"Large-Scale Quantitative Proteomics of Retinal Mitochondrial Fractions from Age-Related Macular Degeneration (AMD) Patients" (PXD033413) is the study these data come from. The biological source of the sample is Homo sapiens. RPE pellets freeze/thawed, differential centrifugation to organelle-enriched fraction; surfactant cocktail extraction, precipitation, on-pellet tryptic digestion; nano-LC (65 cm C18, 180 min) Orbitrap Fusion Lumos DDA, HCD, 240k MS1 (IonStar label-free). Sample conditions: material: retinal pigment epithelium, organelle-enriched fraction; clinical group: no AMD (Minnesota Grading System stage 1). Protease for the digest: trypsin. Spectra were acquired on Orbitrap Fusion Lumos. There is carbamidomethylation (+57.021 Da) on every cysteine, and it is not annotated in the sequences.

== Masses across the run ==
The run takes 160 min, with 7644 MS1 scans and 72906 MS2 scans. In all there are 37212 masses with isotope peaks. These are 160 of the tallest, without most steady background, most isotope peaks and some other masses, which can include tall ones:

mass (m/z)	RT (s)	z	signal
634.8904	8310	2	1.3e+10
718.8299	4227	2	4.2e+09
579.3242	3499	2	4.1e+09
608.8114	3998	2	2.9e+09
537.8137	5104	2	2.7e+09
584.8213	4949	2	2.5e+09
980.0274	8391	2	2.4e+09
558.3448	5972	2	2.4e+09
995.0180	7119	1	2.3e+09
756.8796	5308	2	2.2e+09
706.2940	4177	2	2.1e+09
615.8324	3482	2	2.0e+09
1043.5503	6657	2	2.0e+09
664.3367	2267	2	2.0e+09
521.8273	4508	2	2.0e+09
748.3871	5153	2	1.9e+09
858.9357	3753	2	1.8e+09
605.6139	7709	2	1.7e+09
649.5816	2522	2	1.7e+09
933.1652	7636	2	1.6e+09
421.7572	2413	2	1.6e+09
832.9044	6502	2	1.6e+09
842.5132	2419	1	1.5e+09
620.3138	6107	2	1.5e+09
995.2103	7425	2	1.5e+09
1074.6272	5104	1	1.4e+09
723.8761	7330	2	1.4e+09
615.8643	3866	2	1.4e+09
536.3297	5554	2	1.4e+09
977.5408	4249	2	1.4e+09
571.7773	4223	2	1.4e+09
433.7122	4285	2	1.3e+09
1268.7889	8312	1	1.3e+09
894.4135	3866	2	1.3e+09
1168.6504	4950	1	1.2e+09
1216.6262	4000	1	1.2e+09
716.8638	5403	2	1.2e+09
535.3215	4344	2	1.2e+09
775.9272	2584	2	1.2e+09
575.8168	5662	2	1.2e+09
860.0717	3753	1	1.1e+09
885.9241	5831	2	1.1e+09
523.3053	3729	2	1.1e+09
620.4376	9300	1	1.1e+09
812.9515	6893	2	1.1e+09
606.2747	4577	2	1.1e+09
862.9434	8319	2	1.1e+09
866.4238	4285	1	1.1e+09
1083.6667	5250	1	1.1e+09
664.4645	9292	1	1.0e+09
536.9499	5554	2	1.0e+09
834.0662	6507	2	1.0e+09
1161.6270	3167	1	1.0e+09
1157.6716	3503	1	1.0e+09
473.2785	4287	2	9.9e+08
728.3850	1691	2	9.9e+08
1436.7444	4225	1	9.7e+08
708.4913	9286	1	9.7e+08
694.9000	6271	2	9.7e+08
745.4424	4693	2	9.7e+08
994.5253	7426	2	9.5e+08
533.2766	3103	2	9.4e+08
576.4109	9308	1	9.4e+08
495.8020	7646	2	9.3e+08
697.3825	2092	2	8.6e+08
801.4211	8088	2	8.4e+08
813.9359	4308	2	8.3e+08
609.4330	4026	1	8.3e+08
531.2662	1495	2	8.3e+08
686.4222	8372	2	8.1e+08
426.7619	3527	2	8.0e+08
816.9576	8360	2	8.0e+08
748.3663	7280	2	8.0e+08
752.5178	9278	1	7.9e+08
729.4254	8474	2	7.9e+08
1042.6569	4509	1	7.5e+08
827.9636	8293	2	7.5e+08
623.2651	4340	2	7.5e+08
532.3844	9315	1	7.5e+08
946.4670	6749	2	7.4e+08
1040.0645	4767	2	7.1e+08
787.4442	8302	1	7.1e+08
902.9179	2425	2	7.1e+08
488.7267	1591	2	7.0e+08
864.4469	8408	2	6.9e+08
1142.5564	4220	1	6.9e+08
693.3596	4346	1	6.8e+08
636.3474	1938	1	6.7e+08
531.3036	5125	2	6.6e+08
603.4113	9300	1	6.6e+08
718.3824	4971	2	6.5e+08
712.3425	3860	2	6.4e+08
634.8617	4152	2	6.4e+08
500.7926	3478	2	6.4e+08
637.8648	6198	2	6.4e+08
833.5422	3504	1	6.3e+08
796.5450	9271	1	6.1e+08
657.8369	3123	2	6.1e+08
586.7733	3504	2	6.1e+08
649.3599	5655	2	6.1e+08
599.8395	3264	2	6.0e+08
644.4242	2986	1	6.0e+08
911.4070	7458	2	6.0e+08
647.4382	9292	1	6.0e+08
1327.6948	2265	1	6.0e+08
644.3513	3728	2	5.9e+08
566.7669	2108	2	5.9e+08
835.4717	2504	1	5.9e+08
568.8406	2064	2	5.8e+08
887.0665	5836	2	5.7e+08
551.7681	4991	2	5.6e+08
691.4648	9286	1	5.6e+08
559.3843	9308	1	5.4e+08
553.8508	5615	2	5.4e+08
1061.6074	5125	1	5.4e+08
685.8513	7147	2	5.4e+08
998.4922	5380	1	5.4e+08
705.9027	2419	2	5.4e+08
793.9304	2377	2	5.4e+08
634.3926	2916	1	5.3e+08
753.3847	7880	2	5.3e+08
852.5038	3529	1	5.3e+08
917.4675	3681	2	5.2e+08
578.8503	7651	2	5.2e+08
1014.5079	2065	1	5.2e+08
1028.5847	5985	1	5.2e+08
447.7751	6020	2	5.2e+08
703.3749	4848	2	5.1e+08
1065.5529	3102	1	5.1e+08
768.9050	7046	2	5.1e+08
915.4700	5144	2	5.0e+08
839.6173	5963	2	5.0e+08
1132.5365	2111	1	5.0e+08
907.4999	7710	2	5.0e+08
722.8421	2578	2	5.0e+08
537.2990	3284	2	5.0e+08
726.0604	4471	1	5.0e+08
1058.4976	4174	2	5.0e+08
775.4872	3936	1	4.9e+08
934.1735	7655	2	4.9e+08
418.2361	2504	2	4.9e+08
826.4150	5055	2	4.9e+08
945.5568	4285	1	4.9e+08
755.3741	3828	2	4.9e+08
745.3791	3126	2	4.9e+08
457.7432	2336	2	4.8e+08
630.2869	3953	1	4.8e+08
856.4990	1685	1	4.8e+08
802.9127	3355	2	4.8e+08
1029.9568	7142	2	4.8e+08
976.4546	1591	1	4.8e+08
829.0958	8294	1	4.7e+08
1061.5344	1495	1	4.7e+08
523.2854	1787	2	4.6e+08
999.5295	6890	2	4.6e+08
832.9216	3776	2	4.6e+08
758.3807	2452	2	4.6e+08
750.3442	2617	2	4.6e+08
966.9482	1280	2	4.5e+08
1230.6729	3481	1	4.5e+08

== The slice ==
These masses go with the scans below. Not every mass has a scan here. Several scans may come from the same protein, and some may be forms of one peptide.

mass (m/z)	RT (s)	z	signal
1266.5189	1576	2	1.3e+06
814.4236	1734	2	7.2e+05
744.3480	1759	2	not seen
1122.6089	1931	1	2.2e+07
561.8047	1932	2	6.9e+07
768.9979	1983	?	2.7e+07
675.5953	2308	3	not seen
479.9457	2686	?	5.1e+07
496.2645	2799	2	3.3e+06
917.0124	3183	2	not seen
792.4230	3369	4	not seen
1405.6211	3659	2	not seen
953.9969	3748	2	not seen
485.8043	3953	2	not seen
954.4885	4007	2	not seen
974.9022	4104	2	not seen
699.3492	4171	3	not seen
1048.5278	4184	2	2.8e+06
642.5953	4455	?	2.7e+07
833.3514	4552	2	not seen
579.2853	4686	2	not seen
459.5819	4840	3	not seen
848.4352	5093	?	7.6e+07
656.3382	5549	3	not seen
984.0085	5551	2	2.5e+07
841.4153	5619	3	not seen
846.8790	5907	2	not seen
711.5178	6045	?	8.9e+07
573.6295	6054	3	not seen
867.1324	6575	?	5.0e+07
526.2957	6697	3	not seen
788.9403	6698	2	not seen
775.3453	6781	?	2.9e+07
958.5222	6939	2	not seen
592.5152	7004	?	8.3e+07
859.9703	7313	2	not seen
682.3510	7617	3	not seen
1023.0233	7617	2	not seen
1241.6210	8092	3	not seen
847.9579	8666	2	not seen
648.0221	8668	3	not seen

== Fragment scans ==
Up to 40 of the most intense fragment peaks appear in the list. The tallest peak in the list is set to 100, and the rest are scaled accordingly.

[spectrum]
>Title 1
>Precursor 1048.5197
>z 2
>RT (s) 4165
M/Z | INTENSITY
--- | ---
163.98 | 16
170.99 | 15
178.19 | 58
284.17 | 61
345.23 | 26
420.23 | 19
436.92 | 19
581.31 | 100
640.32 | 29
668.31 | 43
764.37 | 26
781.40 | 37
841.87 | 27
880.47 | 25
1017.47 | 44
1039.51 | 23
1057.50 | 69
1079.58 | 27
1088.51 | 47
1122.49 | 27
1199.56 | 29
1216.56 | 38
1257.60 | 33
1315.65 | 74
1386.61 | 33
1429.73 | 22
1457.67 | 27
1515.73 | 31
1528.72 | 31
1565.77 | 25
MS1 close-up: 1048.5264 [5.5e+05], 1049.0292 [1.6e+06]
Fragment assignments: 284.17 y2+ +HK | 581.31 y5+ +PAE | 1017.47 y9+ | 1088.51 y10+ +A | 1216.56 y11+ +Q | 1315.65 y12+ +V | 1565.77 y14+ +HL | 668.31 b6+ | 781.40 b7+ +L | 880.47 b8+ +V | 1079.58 b10+ +QA | 1515.73 b14+ | 1199.56 y11-NH3+ | 764.37 b7-NH3+ | 640.32 a6+ | 1039.51 precursor-H2O++
Best match: FPSAQHLVQAGFMTPAEHK
Reliability: very likely, 90%
Close rivals: n/a

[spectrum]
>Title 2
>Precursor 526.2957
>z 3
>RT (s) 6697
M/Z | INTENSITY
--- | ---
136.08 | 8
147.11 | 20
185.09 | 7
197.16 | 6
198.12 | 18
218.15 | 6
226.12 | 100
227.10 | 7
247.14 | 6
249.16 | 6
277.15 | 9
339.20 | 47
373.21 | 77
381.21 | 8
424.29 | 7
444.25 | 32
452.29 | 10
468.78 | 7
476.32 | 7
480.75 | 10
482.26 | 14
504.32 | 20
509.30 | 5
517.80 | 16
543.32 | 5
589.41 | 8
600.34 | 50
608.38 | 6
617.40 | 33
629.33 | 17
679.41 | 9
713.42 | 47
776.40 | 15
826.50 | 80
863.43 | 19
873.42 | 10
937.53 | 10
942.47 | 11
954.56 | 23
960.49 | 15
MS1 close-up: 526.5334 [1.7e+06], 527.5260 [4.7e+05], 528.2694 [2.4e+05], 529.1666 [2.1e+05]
Fragment assignments: 147.11 y1+ +K | 218.15 y2+ +A | 381.21 y3+ +Y | 482.26 y4+ +T | 629.33 y5+ +F | 776.40 y6+ +F | 863.43 y7+ +S | 960.49 y8+ +P | 480.75 y8++ | 504.32 b4+ | 617.40 b5+ +L | 942.47 y8-H2O+ | 476.32 a4+ | 589.41 a5+ | 136.08 imm(Y)
Best match: KVLYLPSFFTYAK
Reliability: near certain, 99%
Close rivals: n/a

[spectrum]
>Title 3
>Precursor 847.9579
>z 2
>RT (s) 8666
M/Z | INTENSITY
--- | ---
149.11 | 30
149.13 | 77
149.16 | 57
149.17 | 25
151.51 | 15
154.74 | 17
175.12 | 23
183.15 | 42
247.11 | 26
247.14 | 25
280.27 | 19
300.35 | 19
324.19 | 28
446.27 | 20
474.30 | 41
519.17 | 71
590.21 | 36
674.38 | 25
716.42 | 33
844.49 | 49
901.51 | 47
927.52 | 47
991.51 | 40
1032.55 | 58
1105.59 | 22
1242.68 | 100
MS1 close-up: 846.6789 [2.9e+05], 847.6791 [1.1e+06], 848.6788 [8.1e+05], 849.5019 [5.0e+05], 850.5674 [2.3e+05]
Fragment assignments: 175.12 y1+ +R | 446.27 y4+ +TVA | 674.38 y6+ +EV | 901.51 y8+ +NL | 1032.55 y9+ +M | 1242.68 y11+ +PL | 324.19 b3+ +(pyro)-QVL
Best match: (pyro)-QVLEPLMNLEVTVAR
Reliability: near certain, 99%
Close rivals: n/a

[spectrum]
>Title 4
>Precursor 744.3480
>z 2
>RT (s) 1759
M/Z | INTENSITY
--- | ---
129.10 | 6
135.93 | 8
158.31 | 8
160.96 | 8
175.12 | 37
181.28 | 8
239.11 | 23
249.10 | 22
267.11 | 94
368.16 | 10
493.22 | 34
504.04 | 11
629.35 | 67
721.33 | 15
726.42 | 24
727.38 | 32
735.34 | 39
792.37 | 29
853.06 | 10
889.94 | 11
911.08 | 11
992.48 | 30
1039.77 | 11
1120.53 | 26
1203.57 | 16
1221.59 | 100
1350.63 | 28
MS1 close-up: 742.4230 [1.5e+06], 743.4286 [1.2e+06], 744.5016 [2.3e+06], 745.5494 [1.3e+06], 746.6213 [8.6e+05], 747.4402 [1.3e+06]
Fragment assignments: 175.12 y1+ +R | 493.22 y4+ +ACS | 721.33 y6+ +LD | 792.37 y7+ +A | 992.48 y9+ +SL | 1120.53 y10+ +Q | 1221.59 y11+ +T | 1350.63 y12+ +E | 267.11 b2+ +HE | 368.16 b3+ +T | 1203.57 y11-H2O+ | 249.10 b2-H2O+ | 239.11 a2+ | 735.34 precursor-H2O++
Best match: HETQSLALDACSR
Reliability: near certain, 99%
Close rivals: n/a

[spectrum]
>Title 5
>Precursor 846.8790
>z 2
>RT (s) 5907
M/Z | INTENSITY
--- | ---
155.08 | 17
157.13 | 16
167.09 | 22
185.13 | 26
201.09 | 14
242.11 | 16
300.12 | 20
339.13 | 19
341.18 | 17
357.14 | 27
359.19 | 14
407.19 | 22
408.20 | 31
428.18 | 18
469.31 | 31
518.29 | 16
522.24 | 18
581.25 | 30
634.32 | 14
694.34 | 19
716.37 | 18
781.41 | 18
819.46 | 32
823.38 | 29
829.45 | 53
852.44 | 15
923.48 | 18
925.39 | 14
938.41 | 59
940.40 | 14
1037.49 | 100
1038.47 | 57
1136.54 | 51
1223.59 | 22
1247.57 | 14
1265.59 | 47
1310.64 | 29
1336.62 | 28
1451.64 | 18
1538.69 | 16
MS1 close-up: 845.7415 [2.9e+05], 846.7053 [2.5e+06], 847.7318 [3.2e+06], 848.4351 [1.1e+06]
Fragment assignments: 581.25 y5+ | 694.34 y6+ +I | 823.38 y7+ +E | 938.41 y8+ +D | 1037.49 y9+ +V | 1136.54 y10+ +V | 1265.59 y11+ +E | 1336.62 y12+ +A | 1451.64 y13+ +D | 1538.69 y14+ +S | 155.08 b2+ +GP | 242.11 b3+ +S | 357.14 b4+ +D | 428.18 b5+ +A | 1247.57 y11-H2O+ | 339.13 b4-H2O+ | 201.09 int(AE) | 300.12 int(PSD)
Best match: GPSDAEVVDEISMMGR
Reliability: near certain, 99%
Close rivals: n/a

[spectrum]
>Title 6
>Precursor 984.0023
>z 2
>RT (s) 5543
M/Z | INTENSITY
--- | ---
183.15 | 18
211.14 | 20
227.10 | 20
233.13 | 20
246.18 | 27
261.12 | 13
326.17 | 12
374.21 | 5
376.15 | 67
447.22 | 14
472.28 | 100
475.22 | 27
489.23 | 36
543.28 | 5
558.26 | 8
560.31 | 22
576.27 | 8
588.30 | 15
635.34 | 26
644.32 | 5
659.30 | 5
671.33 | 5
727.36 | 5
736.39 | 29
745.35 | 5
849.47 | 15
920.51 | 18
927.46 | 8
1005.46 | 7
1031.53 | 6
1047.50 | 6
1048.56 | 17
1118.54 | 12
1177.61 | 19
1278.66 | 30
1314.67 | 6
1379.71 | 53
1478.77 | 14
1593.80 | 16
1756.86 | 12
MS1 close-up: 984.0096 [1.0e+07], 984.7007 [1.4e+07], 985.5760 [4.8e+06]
Fragment assignments: 246.18 y2+ +VK | 472.28 y4+ +PE | 635.34 y5+ +Y | 736.39 y6+ +T | 849.47 y7+ +L | 920.51 y8+ +A | 1048.56 y9+ +Q | 1177.61 y10+ +E | 1278.66 y11+ +T | 1379.71 y12+ +T | 1478.77 y13+ +V | 1593.80 y14+ +D | 1756.86 y15+ +Y | 927.46 y16++ +P | 211.14 b2+ +LP | 374.21 b3+ +Y | 489.23 b4+ +D | 588.30 b5+ +V | 1047.50 b9+ | 1118.54 b10+ +A | 671.33 b6-H2O+ | 1314.67 b12-H2O+ | 183.15 a2+ | 560.31 a5+ | 227.10 int(PE) | 233.13 int(PY-CO) | 261.12 int(PY) | 326.17 int(PEV) | 376.15 int(PYD) | 475.22 int(PYDV) | 576.27 int(PYDVT)
Best match: LPYDVTTEQALTYPEVK
Reliability: near certain, 99%
Close rivals: n/a

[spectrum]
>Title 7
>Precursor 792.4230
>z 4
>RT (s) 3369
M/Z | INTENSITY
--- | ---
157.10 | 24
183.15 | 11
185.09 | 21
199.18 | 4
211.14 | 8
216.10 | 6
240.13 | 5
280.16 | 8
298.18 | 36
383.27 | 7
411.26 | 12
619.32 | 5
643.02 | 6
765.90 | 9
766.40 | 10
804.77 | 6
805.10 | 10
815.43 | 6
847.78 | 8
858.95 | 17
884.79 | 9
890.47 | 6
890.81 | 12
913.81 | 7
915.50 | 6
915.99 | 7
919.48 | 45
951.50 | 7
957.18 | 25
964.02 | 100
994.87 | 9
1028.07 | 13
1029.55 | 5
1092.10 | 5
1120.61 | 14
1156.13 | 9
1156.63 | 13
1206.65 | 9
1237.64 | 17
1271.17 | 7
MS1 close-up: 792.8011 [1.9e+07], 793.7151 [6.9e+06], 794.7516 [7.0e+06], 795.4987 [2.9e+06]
Fragment assignments: 1237.64 y12+ | 619.32 y12++ | 765.90 y14++ +HR | 815.43 y15++ +V | 858.95 y16++ +S | 915.50 y17++ +L | 964.02 y18++ +P | 643.02 y18+++ | 1028.07 y19++ +K | 1092.10 y20++ +Q | 1120.61 y21++ +G | 1156.13 y22++ +A | 1206.65 y23++ +T | 804.77 y23+++ | 1271.17 y24++ +E | 847.78 y24+++ | 890.47 y25+++ +Q | 919.48 y26+++ +S | 957.18 y27+++ +L | 994.87 y28+++ +L | 185.09 b2+ +SP | 298.18 b3+ +L | 411.26 b4+ +L | 1156.63 b22++ | 280.16 b3-H2O+ | 157.10 a2+ | 383.27 a4+ | 183.15 int(PL-CO) | 211.14 int(PL) | 216.10 int(SQ) | 766.40 y14++ isotope | 805.10 y23+++ isotope | 890.81 y25+++ isotope | 915.99 y17++ isotope
Best match: SPLLSQETAGQKPLSVHRPPTSGCLGPVPR
Reliability: near certain, 99%
Close rivals: n/a

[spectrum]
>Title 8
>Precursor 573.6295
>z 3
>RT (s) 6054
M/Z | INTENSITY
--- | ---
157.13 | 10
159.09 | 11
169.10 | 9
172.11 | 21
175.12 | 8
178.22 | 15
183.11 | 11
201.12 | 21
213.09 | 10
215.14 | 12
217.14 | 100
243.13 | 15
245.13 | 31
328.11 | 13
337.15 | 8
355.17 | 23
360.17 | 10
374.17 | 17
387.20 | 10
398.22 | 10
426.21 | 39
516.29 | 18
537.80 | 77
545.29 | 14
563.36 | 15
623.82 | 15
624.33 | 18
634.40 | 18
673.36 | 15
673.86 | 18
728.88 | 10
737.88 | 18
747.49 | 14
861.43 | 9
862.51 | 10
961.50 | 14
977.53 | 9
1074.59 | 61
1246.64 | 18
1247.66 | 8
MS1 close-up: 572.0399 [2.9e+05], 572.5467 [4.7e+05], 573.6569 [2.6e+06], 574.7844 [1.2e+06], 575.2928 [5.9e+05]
Fragment assignments: 563.36 y4+ | 634.40 y5+ +A | 747.49 y6+ +L | 862.51 y7+ +D | 977.53 y8+ +D | 1074.59 y9+ +P | 537.80 y9++ | 1246.64 y11+ +GD | 623.82 y11++ | 673.36 y12++ +V | 737.88 y13++ +E | 245.13 b2+ +ML | 374.17 b3+ +E | 728.88 y13-H2O++ | 217.14 a2+ | 213.09 int(DP) | 215.14 int(LE-CO) | 243.13 int(LE) | 328.11 int(DPD) | 624.33 y11++ isotope | 673.86 y12++ isotope
Best match: MLEVGDPDDLAFLRK
Reliability: near certain, 99%
Close rivals: n/a

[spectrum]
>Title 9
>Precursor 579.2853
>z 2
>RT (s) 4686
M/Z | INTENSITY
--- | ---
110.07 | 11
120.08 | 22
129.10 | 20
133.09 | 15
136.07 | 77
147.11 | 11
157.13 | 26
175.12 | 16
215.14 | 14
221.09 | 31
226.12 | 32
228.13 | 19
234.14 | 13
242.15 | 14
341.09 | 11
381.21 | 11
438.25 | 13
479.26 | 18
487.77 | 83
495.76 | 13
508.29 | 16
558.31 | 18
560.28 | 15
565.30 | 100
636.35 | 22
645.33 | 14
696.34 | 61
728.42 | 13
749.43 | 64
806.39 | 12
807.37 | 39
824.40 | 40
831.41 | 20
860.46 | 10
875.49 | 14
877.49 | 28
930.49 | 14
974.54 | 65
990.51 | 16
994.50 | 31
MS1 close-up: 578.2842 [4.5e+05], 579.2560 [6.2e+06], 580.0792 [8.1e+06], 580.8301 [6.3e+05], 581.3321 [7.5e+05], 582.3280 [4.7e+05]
Fragment assignments: 147.11 y1+ +K | 234.14 y2+ +S | 381.21 y3+ +F | 565.30 y5+ +PS | 696.34 y6+ +M | 824.40 y7+ +Q | 994.50 y9+ +GI | 221.09 b2+ +YG | 129.10 y1-H2O+ | 806.39 y7-H2O+ | 807.37 y7-NH3+ | 242.15 int(IQ) | 120.08 imm(F) | 136.07 imm(Y)
Best match: YGIQMPSFSK
Reliability: near certain, 99%
Close rivals: n/a

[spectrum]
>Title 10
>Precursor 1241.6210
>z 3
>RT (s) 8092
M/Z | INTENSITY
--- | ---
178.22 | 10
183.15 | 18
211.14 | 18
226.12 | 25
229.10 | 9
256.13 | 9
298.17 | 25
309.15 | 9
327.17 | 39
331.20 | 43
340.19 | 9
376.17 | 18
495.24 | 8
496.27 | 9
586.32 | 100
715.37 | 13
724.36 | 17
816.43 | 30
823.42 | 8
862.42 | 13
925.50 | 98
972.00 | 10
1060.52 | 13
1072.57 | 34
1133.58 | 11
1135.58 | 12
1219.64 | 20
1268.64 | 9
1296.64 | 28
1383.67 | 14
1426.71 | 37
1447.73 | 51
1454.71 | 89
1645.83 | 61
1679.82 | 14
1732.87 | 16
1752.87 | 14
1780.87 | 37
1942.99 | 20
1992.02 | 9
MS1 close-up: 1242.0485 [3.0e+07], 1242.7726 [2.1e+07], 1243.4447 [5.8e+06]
Fragment assignments: 331.20 y3+ +PSK | 586.32 y6+ +PSA | 715.37 y7+ +E | 925.50 y9+ +PL | 1072.57 y10+ +F | 1219.64 y11+ +F | 1447.73 y13+ +PM | 724.36 y13++ | 1645.83 y15+ +PT | 823.42 y15++ | 1732.87 y16+ +S | 1942.99 y18+ +PL | 972.00 y18++ | 256.13 b3+ +SAP | 816.43 b7+ | 1133.58 b10+ +PGY | 1296.64 b11+ +Y | 1383.67 b12+ +S | 1454.71 b13+ +A | 1679.82 b15+ +PQ | 1780.87 b16+ +T | 1268.64 a11+ | 1426.71 a13+ | 1752.87 a16+ | 183.15 int(PL-CO) | 211.14 int(PL) | 226.12 int(PQ) | 229.10 int(PM) | 298.17 int(PLS) | 309.15 int(PQT-H2O) | 327.17 int(PQT) | 340.19 int(PLE) | 376.17 int(PMF)
Best match: SAPLYQRPGYYSAPQTPLSPTPMFFPLEPSAPSK
Reliability: near certain, 99%
Close rivals: n/a

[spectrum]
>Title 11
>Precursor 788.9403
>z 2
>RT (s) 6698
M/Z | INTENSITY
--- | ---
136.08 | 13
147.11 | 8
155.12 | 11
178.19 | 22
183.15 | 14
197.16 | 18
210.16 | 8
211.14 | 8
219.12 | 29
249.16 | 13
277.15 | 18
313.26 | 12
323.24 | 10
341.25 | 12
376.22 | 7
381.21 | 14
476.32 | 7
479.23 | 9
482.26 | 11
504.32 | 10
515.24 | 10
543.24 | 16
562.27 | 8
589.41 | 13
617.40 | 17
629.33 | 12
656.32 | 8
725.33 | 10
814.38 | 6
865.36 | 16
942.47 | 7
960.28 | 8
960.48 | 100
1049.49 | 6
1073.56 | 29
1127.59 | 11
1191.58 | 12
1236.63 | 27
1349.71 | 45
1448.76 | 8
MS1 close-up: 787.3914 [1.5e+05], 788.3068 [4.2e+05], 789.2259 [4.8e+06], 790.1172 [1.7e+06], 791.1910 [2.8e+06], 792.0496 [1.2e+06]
Same neutral mass as scan 2, in a different charge state and at about the same time. The peaks in common include that scan's b4+, b5+, y1+, y3+, y4+, y5+ and y8+.
Fragment assignments: 147.11 y1+ +K | 381.21 y3+ +YA | 482.26 y4+ +T | 629.33 y5+ +F | 960.48 y8+ +PSF | 1073.56 y9+ +L | 1236.63 y10+ +Y | 1349.71 y11+ +L | 341.25 b3+ +KVL | 504.32 b4+ +Y | 617.40 b5+ +L | 942.47 y8-H2O+ | 210.16 b2-H2O+ | 211.14 b2-NH3+ | 323.24 b3-H2O+ | 313.26 a3+ | 476.32 a4+ | 589.41 a5+ | 249.16 int(LY-CO) | 277.15 int(LY) | 376.22 int(VLY) | 479.23 int(PSFF) | 136.08 imm(Y)
Best match: KVLYLPSFFTYAK
Reliability: near certain, 99%
Close rivals: n/a

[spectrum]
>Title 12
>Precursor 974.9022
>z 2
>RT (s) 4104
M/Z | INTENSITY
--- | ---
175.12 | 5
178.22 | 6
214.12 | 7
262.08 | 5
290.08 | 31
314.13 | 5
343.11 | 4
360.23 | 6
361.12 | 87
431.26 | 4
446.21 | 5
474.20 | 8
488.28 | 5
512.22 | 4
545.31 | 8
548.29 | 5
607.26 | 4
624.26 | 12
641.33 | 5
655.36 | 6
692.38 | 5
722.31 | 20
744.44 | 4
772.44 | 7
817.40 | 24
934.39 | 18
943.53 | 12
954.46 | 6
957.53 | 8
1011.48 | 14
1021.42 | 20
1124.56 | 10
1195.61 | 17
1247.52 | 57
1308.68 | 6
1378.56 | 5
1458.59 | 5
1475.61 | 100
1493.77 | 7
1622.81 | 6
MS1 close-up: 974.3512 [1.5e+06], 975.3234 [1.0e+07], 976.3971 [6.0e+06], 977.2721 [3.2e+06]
Fragment assignments: 175.12 y1+ +R | 722.31 y6+ | 934.39 y8+ +PD | 1021.42 y9+ +S | 1247.52 y11+ +PE | 624.26 y11++ | 1378.56 y12+ +M | 1475.61 y13+ +P | 290.08 b2+ +CE | 361.12 b3+ +A | 474.20 b4+ +L | 1458.59 y13-NH3+ | 343.11 b3-H2O+ | 262.08 a2+ | 446.21 a4+ | 314.13 int(PES)
Best match: CEALPMPESPDAANCMR
Reliability: near certain, 99%
Close rivals: n/a
Probable co-eluting peptide: VNIEGGAIALGHPLGASGCR (2+), giving 214.12 b2+ | 607.26 y6+ | 817.40 y8+ | 954.46 y9+ | 1011.48 y10+ | 1124.56 y11+ | 1195.61 y12+ | 1308.68 y13+ | 1493.77 y16+ | 1622.81 y17+

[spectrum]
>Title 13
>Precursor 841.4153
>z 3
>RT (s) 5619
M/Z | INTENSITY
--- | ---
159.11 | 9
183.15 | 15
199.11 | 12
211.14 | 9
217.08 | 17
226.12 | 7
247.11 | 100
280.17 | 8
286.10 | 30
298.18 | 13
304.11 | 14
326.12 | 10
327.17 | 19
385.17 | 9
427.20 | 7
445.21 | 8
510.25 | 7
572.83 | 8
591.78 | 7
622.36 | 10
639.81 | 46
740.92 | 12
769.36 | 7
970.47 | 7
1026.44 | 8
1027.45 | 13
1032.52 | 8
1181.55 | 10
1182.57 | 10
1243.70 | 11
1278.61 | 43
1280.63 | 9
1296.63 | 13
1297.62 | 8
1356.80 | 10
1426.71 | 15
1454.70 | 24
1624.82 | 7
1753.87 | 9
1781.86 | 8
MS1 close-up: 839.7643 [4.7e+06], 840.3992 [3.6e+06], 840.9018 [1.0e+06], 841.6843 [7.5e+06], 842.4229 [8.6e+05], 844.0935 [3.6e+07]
Compared with scan 10, this peptide measures about 1200.62 Da lighter. Recurring here: scan 10's b11+ and b13+. Moved by the same mass: that scan's y13+ to 247.11 (y2+ here), y15+ to 445.21 (y4+ here).
Fragment assignments: 247.11 y2+ +PM | 445.21 y4+ +PT | 1182.57 y21++ | 1296.63 b11+ | 1454.70 b13+ +SA | 427.20 y4-H2O+ | 1278.61 b11-H2O+ | 639.81 b11-H2O++ | 1426.71 a13+ | 183.15 int(PL-CO) | 199.11 int(TP) | 211.14 int(PL) | 226.12 int(PQ) | 280.17 int(PLS-H2O) | 298.18 int(PLS) | 327.17 int(PQT)
Best match: SAPLYQRPGYYSAPQTPLSPTPM
Reliability: toss-up, 60%
Close rivals: n/a

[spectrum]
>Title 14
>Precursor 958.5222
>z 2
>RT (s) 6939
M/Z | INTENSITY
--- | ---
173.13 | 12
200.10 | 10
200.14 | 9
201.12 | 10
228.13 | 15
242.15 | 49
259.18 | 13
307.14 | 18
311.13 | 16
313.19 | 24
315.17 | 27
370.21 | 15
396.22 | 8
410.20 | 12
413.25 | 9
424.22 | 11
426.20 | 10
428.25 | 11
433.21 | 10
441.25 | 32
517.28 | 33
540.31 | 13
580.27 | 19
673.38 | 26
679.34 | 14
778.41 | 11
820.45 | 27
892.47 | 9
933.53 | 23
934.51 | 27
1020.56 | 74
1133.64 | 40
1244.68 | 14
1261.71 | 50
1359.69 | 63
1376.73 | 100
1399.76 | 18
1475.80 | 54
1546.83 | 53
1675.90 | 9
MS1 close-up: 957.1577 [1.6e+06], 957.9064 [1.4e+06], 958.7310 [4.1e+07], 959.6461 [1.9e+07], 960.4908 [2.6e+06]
Fragment assignments: 307.14 y2+ +CK | 517.28 y4+ +PL | 673.38 y5+ +R | 820.45 y6+ +F | 933.53 y7+ +L | 1020.56 y8+ +S | 1133.64 y9+ +L | 1261.71 y10+ +Q | 1376.73 y11+ +D | 1475.80 y12+ +V | 1546.83 y13+ +A | 242.15 b3+ +GAL | 370.21 b4+ +Q | 441.25 b5+ +A | 540.31 b6+ +V | 1399.76 b13+ | 1244.68 y10-NH3+ | 424.22 b5-NH3+ | 413.25 a5+ | 173.13 int(LS-CO) | 200.10 int(QA) | 201.12 int(LS) | 313.19 int(ALQ)
Best match: GALQAVDQLSLFRPLCK
Reliability: near certain, 99%
Close rivals: n/a

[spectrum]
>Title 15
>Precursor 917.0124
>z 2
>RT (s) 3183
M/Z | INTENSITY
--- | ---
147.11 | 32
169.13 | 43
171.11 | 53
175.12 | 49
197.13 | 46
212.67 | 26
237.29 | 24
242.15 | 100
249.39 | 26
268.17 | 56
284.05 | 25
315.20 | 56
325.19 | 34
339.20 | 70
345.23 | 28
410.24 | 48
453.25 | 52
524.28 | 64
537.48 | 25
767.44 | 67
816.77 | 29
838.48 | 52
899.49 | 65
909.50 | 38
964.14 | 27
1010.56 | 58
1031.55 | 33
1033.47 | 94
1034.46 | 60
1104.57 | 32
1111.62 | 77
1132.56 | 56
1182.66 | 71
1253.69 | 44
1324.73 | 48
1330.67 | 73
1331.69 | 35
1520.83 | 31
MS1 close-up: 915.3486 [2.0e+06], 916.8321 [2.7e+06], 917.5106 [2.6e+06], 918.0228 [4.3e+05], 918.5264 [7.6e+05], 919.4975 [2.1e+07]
Fragment assignments: 147.11 y1+ +K | 315.20 y3+ +PA | 767.44 y9+ | 838.48 y10+ +A | 909.50 y11+ +A | 1010.56 y12+ +T | 1111.62 y13+ +T | 1182.66 y14+ +A | 1253.69 y15+ +A | 1324.73 y16+ +A | 1520.83 y18+ +PV | 171.11 b2+ +VA | 242.15 b3+ +A | 410.24 b5+ +AP | 169.13 int(PV-CO) | 197.13 int(PV) | 268.17 int(APV) | 339.20 int(AAPV) | 453.25 int(PAAAAA)
Best match: VAAAPVAAATTAAPAAAAAPAK
Reliability: near certain, 99%
Close rivals: n/a

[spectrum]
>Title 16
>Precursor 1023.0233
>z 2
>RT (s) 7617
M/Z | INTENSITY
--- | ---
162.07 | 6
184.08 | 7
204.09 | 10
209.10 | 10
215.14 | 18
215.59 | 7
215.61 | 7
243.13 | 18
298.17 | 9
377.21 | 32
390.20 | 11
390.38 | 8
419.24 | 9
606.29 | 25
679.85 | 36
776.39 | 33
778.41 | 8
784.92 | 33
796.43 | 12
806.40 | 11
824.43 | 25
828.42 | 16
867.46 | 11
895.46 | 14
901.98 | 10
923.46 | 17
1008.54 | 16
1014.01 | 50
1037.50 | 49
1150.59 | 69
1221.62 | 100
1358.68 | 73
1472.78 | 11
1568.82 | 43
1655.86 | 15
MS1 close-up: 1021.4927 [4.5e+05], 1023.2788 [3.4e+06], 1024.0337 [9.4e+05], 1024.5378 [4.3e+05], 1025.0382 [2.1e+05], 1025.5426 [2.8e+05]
Fragment assignments: 377.21 y3+ +TTR | 606.29 y6+ +GGD | 776.39 y8+ +GI | 923.46 y9+ +F | 1037.50 y10+ +N | 1150.59 y11+ +L | 1221.62 y12+ +A | 1358.68 y13+ +H | 679.85 y13++ | 1568.82 y15+ +PL | 784.92 y15++ | 1655.86 y16+ +S | 828.42 y16++ | 901.98 y17++ +F | 243.13 b2+ +EL | 390.20 b3+ +F | 824.43 b7+ | 895.46 b8+ +A | 1008.54 b9+ +L | 215.14 a2+ | 1014.01 precursor-H2O++ | 209.10 int(HA) | 419.24 int(PLHA)
Best match: ELFSPLHALNFGIGGDTTR
Reliability: near certain, 99%
Close rivals: n/a

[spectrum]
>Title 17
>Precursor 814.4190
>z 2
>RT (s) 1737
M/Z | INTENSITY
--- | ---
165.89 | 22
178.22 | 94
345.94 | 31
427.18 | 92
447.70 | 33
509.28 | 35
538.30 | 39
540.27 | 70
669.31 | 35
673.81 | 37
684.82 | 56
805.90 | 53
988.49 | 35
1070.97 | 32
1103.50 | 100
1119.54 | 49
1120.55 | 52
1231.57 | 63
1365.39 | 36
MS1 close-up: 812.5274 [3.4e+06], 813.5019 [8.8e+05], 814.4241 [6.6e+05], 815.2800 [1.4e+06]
Fragment assignments: 1119.54 y9+ | 509.28 b5+ | 988.49 b9+ | 1103.50 b10+ +D | 1231.57 b11+ +Q | 684.82 b12++ +H | 805.90 precursor-NH3++ | 1120.55 y9+ isotope
Best match: KGVSHGQFFDQHLK
Reliability: very likely, 90%
Close rivals: n/a

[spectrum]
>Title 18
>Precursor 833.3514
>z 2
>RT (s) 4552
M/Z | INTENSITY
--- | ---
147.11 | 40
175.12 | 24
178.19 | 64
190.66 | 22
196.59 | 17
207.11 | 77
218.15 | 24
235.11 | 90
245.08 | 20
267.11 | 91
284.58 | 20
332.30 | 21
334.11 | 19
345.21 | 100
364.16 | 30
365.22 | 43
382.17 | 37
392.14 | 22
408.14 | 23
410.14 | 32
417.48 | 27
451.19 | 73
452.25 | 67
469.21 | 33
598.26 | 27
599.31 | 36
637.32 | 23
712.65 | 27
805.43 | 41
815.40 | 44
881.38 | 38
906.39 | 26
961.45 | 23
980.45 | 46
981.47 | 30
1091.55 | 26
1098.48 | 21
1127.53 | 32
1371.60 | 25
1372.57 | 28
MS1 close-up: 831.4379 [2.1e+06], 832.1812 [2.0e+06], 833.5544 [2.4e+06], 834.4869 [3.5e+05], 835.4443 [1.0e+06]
Fragment assignments: 147.11 y1+ +K | 345.21 y3+ +PT | 637.32 y5+ +YE | 881.38 y7+ +ED | 980.45 y8+ +V | 1127.53 y9+ +F | 1371.60 y11+ +DE | 410.14 b3+ +MYD | 267.11 a2+ | 392.14 int(DEF) | 408.14 int(YDE)
Best match: MYDEFVEDYEPTK
Reliability: near certain, 99%
Close rivals: n/a

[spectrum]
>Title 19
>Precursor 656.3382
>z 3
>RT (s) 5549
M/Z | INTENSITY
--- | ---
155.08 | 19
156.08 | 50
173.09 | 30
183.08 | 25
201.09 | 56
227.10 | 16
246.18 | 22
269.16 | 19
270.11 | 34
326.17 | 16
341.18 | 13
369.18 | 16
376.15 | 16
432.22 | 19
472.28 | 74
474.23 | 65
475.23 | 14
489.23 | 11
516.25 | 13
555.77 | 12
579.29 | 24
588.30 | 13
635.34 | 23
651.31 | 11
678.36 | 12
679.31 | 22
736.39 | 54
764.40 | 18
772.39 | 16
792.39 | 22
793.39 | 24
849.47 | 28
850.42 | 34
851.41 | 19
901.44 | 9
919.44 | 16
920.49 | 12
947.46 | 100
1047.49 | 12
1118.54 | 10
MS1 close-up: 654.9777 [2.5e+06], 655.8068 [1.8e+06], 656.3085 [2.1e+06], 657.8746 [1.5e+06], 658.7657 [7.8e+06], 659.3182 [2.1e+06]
Same neutral mass as scan 6, in a different charge state and at about the same time. The peaks in common include scan 6's b5+, b9+, b10+, y2+, y4+, y5+, y6+ and y7+.
Fragment assignments: 246.18 y2+ +VK | 472.28 y4+ +PE | 635.34 y5+ +Y | 736.39 y6+ +T | 849.47 y7+ +L | 489.23 b4+ | 588.30 b5+ +V | 919.44 b8+ +TTE | 1047.49 b9+ +Q | 1118.54 b10+ +A | 772.39 b7-H2O+ | 901.44 b8-H2O+ | 326.17 int(PEV) | 376.15 int(PYD)
Best match: LPYDVTTEQALTYPEVK
Reliability: near certain, 99%
Close rivals: n/a

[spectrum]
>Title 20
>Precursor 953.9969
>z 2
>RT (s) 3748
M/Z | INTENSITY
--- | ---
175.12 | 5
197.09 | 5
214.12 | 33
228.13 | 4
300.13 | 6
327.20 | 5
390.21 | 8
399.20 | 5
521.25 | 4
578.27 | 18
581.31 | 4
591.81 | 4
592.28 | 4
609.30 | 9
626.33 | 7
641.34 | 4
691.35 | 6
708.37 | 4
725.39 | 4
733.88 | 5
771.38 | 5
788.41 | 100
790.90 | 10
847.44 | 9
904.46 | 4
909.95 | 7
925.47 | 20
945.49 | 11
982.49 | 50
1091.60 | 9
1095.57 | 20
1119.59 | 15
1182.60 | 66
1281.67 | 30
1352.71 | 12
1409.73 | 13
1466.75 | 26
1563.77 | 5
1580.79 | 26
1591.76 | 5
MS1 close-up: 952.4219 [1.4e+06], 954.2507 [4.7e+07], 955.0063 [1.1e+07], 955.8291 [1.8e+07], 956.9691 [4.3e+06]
Fragment assignments: 175.12 y1+ +R | 390.21 y4+ +SGA | 521.25 y5+ +M | 578.27 y6+ +G | 691.35 y7+ +I | 788.41 y8+ +P | 925.47 y9+ +H | 982.49 y10+ +G | 1095.57 y11+ +L | 1182.60 y12+ +S | 591.81 y12++ | 1281.67 y13+ +V | 641.34 y13++ | 1352.71 y14+ +A | 1409.73 y15+ +G | 1466.75 y16+ +G | 733.88 y16++ | 1580.79 y17+ +N | 790.90 y17++ | 847.44 y18++ +I | 904.46 y19++ +N | 214.12 b2+ +VN | 327.20 b3+ +I | 626.33 b7+ | 725.39 b8+ +V | 1119.59 b12+ | 771.38 y8-NH3+ | 1563.77 y17-NH3+ | 197.09 b2-NH3+ | 609.30 b7-NH3+ | 708.37 b8-NH3+ | 1091.60 a12+ | 945.49 precursor-NH3++ | 228.13 int(NI) | 300.13 int(NGGA) | 399.20 int(NING)
Best match: VNINGGAVSLGHPIGMSGAR
Reliability: near certain, 99%
Close rivals: n/a

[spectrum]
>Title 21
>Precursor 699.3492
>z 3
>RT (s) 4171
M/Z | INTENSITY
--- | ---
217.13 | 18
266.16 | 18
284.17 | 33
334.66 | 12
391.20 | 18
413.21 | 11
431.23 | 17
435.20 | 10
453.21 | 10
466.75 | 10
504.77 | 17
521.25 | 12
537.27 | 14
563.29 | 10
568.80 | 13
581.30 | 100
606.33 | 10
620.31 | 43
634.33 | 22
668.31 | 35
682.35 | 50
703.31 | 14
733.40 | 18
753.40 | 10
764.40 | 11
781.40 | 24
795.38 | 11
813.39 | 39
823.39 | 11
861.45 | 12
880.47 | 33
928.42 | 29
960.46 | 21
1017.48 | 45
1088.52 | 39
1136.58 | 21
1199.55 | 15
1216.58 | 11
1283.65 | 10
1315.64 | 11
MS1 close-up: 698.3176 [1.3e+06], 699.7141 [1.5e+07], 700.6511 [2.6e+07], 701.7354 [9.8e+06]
Same neutral mass as scan 1, in a different charge state and at about the same time. Recurring here: scan 1's b7+, b8+, y2+, y5+, y9+, y10+, y11+ and y12+.
Fragment assignments: 284.17 y2+ +HK | 413.21 y3+ +E | 581.30 y5+ +PA | 682.35 y6+ +T | 813.39 y7+ +M | 960.46 y8+ +F | 1017.48 y9+ +G | 1088.52 y10+ +A | 1216.58 y11+ +Q | 1315.64 y12+ +V | 668.31 b6+ | 334.66 b6++ | 781.40 b7+ +L | 391.20 b7++ | 880.47 b8+ +V | 504.77 b9++ +Q | 1136.58 b11+ +AG | 568.80 b11++ | 1283.65 b12+ +F | 266.16 y2-H2O+ | 563.29 y5-H2O+ | 795.38 y7-H2O+ | 1199.55 y11-NH3+ | 217.13 a2+ | 753.40 a7+ | 435.20 int(PAEH) | 521.25 int(PSAQH) | 634.33 int(PSAQHL)
Best match: FPSAQHLVQAGFMTPAEHK
Reliability: near certain, 99%
Close rivals: n/a

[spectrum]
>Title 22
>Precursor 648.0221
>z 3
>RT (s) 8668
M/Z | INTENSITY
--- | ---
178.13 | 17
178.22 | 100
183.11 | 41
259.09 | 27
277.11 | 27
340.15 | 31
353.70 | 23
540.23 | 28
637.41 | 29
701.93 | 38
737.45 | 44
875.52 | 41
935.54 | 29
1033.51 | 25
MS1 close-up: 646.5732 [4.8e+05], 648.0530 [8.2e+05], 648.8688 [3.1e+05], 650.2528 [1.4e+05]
Fragment assignments: 637.41 y5+ | 875.52 y7+ +HT | 701.93 y12++ | 737.45 y13++ +A | 340.15 b3+ +(pyro)-QVE | 540.23 b5+ +EA | 183.11 a2+ | 259.09 int(EE)
Best match: (pyro)-QVEEAMLAVLHTVLLHR
Reliability: very likely, 90%
Close rivals: n/a

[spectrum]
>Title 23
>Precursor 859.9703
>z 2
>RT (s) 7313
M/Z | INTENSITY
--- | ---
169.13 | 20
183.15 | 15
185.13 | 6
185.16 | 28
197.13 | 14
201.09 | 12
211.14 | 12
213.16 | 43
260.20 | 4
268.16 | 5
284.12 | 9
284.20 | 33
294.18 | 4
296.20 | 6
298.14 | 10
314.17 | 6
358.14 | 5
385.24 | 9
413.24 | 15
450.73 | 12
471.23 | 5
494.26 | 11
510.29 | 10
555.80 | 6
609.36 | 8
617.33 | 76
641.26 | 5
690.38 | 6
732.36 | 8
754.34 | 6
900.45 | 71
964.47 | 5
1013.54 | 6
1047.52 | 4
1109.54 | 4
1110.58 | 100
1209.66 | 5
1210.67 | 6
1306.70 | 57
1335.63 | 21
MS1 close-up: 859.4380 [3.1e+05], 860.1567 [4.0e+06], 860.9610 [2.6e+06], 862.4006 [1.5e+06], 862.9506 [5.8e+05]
Fragment assignments: 260.20 y2+ +LK | 617.33 y5+ +PME | 732.36 y6+ +D | 900.45 y8+ +PA | 450.73 y8++ | 1013.54 y9+ +L | 1110.58 y10+ +P | 555.80 y10++ | 1209.66 y11+ +V | 1306.70 y12+ +P | 213.16 b2+ +VL | 284.20 b3+ +A | 413.24 b4+ +E | 510.29 b5+ +P | 609.36 b6+ +V | 185.16 a2+ | 385.24 a4+ | 169.13 int(PV-CO) | 183.15 int(PL-CO) | 185.13 int(LA) | 197.13 int(PV) | 201.09 int(AE) | 211.14 int(PL) | 284.12 int(PAD) | 294.18 int(PVP) | 298.14 int(AEP) | 314.17 int(LAE) | 358.14 int(PME) | 471.23 int(PMEL) | 494.26 int(PLPAD) | 641.26 int(PADPME) | 1210.67 y11+ isotope
Best match: VLAEPVPLPADPMELK
Reliability: near certain, 99%
Close rivals: n/a

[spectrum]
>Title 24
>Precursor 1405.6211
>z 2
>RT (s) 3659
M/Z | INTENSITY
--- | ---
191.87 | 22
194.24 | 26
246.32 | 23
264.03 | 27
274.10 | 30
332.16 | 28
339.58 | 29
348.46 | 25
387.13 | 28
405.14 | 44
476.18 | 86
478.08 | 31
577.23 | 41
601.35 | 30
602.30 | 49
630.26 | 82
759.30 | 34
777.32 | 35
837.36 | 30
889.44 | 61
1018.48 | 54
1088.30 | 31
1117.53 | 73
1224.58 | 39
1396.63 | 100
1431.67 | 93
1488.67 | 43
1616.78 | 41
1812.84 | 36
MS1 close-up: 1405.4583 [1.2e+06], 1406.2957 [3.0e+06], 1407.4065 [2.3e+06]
Fragment assignments: 602.30 y4+ | 889.44 y7+ +TSV | 1018.48 y8+ +E | 1117.53 y9+ +V | 1431.67 y12+ +GQE | 1616.78 y14+ +GK | 274.10 b3+ +(ac)-SGS | 405.14 b4+ +M | 476.18 b5+ +A | 577.23 b6+ +T | 387.13 b4-H2O+ | 630.26 b7-H2O+ | 759.30 b8-H2O+ | 1396.63 precursor-H2O++
Best match: (ac)-SGSMATAEASGSDGKGQEVETSVTYYR
Reliability: very likely, 90%
Close rivals: n/a

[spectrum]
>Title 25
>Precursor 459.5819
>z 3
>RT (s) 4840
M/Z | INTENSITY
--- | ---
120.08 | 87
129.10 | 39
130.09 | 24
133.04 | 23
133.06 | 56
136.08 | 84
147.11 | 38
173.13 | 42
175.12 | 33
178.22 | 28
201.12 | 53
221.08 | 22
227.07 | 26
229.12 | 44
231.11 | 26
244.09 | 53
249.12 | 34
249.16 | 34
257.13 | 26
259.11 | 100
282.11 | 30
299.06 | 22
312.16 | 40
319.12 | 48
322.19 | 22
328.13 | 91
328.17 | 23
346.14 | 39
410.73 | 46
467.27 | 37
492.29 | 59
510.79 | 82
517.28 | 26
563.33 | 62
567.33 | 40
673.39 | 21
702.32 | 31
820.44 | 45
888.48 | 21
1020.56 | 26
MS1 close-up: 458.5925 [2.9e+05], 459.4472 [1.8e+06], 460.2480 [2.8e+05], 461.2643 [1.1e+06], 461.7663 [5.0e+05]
Relative to scan 14, this peptide measures about 539.31 Da lighter. Recurring here: that scan's y4+, y5+, y6+ and y8+.
Fragment assignments: 147.11 y1+ +K | 517.28 y4+ +PLC | 673.39 y5+ +R | 820.44 y6+ +F | 410.73 y6++ | 467.27 y7++ +L | 1020.56 y8+ +S | 510.79 y8++ | 567.33 y9++ +L | 244.09 b2+ +DQ | 129.10 y1-H2O+ | 130.09 y1-NH3+ | 227.07 b2-NH3+ | 120.08 imm(F) | 133.04 imm(C(cam))
Best match: DQLSLFRPLCK
Reliability: near certain, 99%
Close rivals: n/a

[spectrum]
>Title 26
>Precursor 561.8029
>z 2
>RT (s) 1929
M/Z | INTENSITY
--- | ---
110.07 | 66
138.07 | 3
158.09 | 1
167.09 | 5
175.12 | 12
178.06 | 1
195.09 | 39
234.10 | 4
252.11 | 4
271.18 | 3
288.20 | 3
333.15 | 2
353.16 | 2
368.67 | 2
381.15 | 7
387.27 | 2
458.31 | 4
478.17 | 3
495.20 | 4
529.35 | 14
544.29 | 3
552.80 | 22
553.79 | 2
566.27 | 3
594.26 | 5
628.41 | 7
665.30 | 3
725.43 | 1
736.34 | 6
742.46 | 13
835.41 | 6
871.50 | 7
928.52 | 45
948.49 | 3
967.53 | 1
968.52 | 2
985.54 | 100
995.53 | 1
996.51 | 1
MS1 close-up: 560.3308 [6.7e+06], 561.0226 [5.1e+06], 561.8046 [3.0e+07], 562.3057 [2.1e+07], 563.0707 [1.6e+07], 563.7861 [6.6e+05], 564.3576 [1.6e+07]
Fragment assignments: 175.12 y1+ +R | 288.20 y2+ +L | 387.27 y3+ +V | 458.31 y4+ +A | 529.35 y5+ +A | 628.41 y6+ +V | 742.46 y7+ +N | 871.50 y8+ +E | 928.52 y9+ +G | 985.54 y10+ +G | 195.09 b2+ +HG | 252.11 b3+ +G | 381.15 b4+ +E | 495.20 b5+ +N | 594.26 b6+ +V | 665.30 b7+ +A | 333.15 b7++ | 736.34 b8+ +A | 368.67 b8++ | 835.41 b9+ +V | 948.49 b10+ +L | 158.09 y1-NH3+ | 271.18 y2-NH3+ | 725.43 y7-NH3+ | 967.53 y10-H2O+ | 968.52 y10-NH3+ | 234.10 b3-H2O+ | 478.17 b5-NH3+ | 167.09 a2+ | 353.16 a4+ | 566.27 a6+ | 552.80 precursor-H2O++ | 110.07 imm(H)
Best match: HGGENVAAVLR
Reliability: near certain, 99%
Close rivals: n/a

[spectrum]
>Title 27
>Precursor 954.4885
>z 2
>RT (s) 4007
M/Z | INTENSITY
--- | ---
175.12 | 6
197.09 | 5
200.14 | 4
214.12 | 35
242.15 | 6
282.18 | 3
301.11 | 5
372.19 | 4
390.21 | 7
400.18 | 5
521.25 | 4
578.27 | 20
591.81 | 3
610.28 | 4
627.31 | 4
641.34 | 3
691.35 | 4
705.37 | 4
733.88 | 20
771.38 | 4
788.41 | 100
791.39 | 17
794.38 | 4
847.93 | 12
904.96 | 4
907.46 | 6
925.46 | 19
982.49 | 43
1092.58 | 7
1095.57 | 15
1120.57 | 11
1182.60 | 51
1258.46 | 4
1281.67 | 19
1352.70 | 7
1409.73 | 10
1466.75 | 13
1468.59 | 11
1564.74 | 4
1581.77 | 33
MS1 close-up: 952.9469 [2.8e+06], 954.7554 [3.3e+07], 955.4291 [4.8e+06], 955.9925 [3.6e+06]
Compared with scan 20, this peptide measures about 0.98 Da heavier. Shared peaks include scan 20's y12+, y12++, y13+, y13++, y14+, y15+, y16+ and y16++. Moved by the same mass, divided by the ion's charge: that scan's b7+ to 627.31, b12+ to 1120.57, y17+ to 1581.77, y17++ to 791.39, y18++ to 847.93.
Fragment assignments: 175.12 y1+ +R | 390.21 y4+ +SGA | 521.25 y5+ +M | 578.27 y6+ +G | 691.35 y7+ +I | 788.41 y8+ +P | 925.46 y9+ +H | 982.49 y10+ +G | 1095.57 y11+ +L | 1182.60 y12+ +S | 591.81 y12++ | 1281.67 y13+ +V | 641.34 y13++ | 1352.70 y14+ +A | 1409.73 y15+ +G | 705.37 y15++ | 1466.75 y16+ +G | 733.88 y16++ | 1581.77 y17+ +N(deam) | 791.39 y17++ | 847.93 y18++ +I | 904.96 y19++ +N | 214.12 b2+ +VN | 627.31 b7+ | 1120.57 b12+ | 771.38 y8-NH3+ | 907.46 y9-H2O+ | 1564.74 y17-NH3+ | 197.09 b2-NH3+ | 610.28 b7-NH3+ | 1092.58 a12+ | 301.11 int(N(deam)GGA) | 400.18 int(NIN(deam)G)
Best match: VNIN(deam)GGAVSLGHPIGMSGAR
Reliability: near certain, 99%
Close rivals: n/a

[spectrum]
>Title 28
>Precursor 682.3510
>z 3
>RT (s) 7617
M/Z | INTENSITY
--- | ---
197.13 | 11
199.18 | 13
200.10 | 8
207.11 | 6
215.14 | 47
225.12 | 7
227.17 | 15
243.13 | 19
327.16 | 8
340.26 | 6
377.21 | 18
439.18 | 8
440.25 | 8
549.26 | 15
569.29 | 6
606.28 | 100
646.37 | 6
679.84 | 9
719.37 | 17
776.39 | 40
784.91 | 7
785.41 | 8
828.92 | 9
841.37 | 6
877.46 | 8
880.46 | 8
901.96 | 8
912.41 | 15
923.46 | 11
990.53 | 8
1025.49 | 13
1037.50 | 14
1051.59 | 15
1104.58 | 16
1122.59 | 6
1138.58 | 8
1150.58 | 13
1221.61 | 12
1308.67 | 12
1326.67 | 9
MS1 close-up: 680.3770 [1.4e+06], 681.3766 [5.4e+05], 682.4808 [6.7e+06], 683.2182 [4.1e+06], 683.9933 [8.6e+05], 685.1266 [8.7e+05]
The same neutral mass as scan 16, in a different charge state and at about the same time. Shared peaks include scan 16's y6+, y8+, y9+, y10+, y11+, y12+, y13++ and y15++.
Fragment assignments: 377.21 y3+ +TTR | 549.26 y5+ +GD | 606.28 y6+ +G | 719.37 y7+ +I | 776.39 y8+ +G | 923.46 y9+ +F | 1037.50 y10+ +N | 1150.58 y11+ +L | 1221.61 y12+ +A | 679.84 y13++ +H | 784.91 y15++ +PL | 901.96 y17++ +FS | 243.13 b2+ +EL | 1122.59 b10+ | 1326.67 b12+ +FG | 225.12 b2-H2O+ | 877.46 b8-H2O+ | 990.53 b9-H2O+ | 1104.58 b10-H2O+ | 1308.67 b12-H2O+ | 215.14 a2+ | 646.37 int(PLHALN) | 785.41 y15++ isotope
Best match: ELFSPLHALNFGIGGDTTR
Reliability: near certain, 99%
Close rivals: n/a

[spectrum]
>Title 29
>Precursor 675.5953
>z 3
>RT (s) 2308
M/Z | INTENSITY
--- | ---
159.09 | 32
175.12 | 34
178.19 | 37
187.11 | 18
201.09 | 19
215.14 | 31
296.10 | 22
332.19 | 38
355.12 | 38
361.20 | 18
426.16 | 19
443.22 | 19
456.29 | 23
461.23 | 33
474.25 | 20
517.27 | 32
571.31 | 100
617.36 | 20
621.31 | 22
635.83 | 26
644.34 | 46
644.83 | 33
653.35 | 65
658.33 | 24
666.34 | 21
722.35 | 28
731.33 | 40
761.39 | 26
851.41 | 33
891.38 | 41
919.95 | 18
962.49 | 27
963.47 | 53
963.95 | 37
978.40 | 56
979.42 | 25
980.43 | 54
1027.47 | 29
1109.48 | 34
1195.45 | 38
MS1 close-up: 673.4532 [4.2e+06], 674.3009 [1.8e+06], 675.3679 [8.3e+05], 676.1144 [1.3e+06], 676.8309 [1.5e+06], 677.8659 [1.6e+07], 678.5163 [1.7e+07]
Fragment assignments: 474.25 y4+ | 571.31 y5+ +P | 731.33 y6+ +C | 978.40 y8+ +SC | 1195.45 y10+ +GC | 355.12 b3-H2O+ | 426.16 b4-H2O+ | 159.09 imm(W)
Best match: EDQAEAWGCSCCPPETK
Reliability: very likely, 90%
Close rivals: n/a

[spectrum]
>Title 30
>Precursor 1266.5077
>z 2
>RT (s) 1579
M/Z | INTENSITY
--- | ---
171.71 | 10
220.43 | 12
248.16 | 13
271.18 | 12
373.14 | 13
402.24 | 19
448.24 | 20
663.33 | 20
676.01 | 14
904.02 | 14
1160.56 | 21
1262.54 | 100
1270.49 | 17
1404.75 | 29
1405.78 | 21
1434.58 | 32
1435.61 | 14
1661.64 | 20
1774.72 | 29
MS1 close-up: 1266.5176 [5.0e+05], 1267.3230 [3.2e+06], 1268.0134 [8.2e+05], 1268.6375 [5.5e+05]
Fragment assignments: 248.16 y2+ +TK | 448.24 y4+ +AE | 663.33 y6+ +SQ | 1262.54 y11+ | 1434.58 y13+ +GD | 1774.72 y17+ | 1270.49 b15+ | 373.14 int(AGED)
Best match: GGAAGEDEAGGPEGDPEEEDSQAETK
Reliability: toss-up, 60%
Close rivals: n/a

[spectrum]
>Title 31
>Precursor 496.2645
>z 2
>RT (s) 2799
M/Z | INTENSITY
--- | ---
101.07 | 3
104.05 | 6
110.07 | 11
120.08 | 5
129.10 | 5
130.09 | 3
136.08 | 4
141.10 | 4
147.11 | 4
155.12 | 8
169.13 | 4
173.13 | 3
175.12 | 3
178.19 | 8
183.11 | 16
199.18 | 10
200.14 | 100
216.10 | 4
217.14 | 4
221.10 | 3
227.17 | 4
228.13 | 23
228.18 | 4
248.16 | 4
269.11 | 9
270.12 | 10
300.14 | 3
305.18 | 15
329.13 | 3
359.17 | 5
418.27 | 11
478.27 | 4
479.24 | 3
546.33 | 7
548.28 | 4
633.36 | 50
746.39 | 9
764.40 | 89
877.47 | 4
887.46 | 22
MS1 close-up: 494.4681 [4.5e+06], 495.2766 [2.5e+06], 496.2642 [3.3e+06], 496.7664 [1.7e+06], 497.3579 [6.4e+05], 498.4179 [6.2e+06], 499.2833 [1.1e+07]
Fragment assignments: 147.11 y1+ +K | 248.16 y2+ +T | 305.18 y3+ +G | 418.27 y4+ +L | 546.33 y5+ +Q | 633.36 y6+ +S | 764.40 y7+ +M | 877.47 y8+ +L | 228.13 b2+ +NL | 359.17 b3+ +M | 129.10 y1-H2O+ | 130.09 y1-NH3+ | 746.39 y7-H2O+ | 200.14 a2+ | 216.10 int(SQ) | 101.07 imm(Q) | 104.05 imm(M)
Best match: NLMSQLGTK
Reliability: near certain, 99%
Close rivals: n/a

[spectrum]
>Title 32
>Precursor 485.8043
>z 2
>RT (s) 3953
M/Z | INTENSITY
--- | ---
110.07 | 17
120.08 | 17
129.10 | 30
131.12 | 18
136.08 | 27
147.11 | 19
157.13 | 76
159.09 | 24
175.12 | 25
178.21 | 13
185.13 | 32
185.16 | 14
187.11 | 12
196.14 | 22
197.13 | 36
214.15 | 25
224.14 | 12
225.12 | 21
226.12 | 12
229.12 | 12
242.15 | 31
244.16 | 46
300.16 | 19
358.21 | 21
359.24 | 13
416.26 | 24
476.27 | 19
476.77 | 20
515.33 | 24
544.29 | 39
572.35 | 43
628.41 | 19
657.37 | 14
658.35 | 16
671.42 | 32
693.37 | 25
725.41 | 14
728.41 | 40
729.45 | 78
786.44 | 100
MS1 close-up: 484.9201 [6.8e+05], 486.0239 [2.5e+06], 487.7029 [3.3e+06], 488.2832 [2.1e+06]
Fragment assignments: 175.12 y1+ +R | 359.24 y3+ +AL | 416.26 y4+ +G | 515.33 y5+ +V | 628.41 y6+ +L | 729.45 y7+ +T | 242.15 b2+ +LQ | 224.14 b2-H2O+ | 225.12 b2-NH3+ | 214.15 a2+
Best match: LQTLVGALR
Reliability: near certain, 99%
Close rivals: n/a
Probable co-eluting peptide: QLALWNPK (2+), giving 147.11 y1+ | 244.16 y2+ | 358.21 y3+ | 544.29 y4+ | 657.37 y5+ | 728.41 y6+

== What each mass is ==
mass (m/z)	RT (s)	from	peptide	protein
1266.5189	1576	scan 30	GGAAGEDEAGGPEGDPEEEDSQAETK (uncertain)	TACC1, if the peptide is right
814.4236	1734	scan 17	KGVSHGQFFDQHLK	MGAT1
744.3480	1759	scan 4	HETQSLALDACSR	TACC1
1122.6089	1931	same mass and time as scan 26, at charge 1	HGGENVAAVLR	ILVBL
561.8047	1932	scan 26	HGGENVAAVLR	ILVBL
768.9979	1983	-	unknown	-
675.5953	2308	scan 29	EDQAEAWGCSCCPPETK	TSPAN10
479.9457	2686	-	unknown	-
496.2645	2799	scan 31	NLMSQLGTK	STX12
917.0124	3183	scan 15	VAAAPVAAATTAAPAAAAAPAK	RPLP0
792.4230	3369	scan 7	SPLLSQETAGQKPLSVHRPPTSGCLGPVPR	TSPAN10
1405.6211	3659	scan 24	(ac)-SGSMATAEASGSDGKGQEVETSVTYYR	CYB5B
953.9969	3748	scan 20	VNINGGAVSLGHPIGMSGAR	ACAT1
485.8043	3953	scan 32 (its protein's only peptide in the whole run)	LQTLVGALR	CDR2L (rests on one peptide)
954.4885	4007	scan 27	VNIN(deam)GGAVSLGHPIGMSGAR	ACAT1
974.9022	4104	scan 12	CEALPMPESPDAANCMR	ROR2
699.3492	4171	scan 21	FPSAQHLVQAGFMTPAEHK	BEST1
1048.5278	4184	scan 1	FPSAQHLVQAGFMTPAEHK	BEST1
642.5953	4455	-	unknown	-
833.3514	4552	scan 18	MYDEFVEDYEPTK	RALA (or a close relative)
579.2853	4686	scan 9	YGIQMPSFSK	IQGAP2
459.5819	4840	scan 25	DQLSLFRPLCK	ILVBL
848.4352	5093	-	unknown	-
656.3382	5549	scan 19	LPYDVTTEQALTYPEVK	IQGAP2
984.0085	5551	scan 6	LPYDVTTEQALTYPEVK	IQGAP2
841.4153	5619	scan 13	SAPLYQRPGYYSAPQTPLSPTPM (uncertain)	BEST1, if the peptide is right
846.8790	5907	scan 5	GPSDAEVVDEISMMGR	KCNQ4
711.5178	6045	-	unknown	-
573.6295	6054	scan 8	MLEVGDPDDLAFLRK	MOGS
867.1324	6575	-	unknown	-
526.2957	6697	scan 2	KVLYLPSFFTYAK	MTCH1
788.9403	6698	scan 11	KVLYLPSFFTYAK	MTCH1
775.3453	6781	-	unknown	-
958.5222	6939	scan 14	GALQAVDQLSLFRPLCK	ILVBL
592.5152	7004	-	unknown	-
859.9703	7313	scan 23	VLAEPVPLPADPMELK	SURF1
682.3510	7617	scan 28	ELFSPLHALNFGIGGDTTR	PAFAH1B2
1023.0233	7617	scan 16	ELFSPLHALNFGIGGDTTR	PAFAH1B2
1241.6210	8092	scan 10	SAPLYQRPGYYSAPQTPLSPTPMFFPLEPSAPSK	BEST1
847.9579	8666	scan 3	(pyro)-QVLEPLMNLEVTVAR	GFM2
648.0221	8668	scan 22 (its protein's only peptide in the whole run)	(pyro)-QVEEAMLAVLHTVLLHR	ATG101 (rests on one peptide)

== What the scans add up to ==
- Scans 1, 10 and 21: 2 peptides of Bestrophin-1 (BEST1, O76090). These scans cover residues 151-169 and 455-488 of its 585 residues. Scan 13 may belong here too.
- Scans 6, 9 and 19: 2 peptides of Ras GTPase-activating-like protein IQGAP2 (IQGAP2, Q13576). These scans cover residues 189-198 and 1025-1041 of its 1575 residues.
- Scans 7 and 29: 2 peptides of Tetraspanin-10 (TSPAN10, Q9H1Z9). These scans cover residues 7-53 of its 355 residues.
- Scans 14, 25 and 26: 3 peptides of 2-hydroxyacyl-CoA lyase 2 (ILVBL, A1L0T0). These scans cover residues 53-63 and 158-174 of its 632 residues.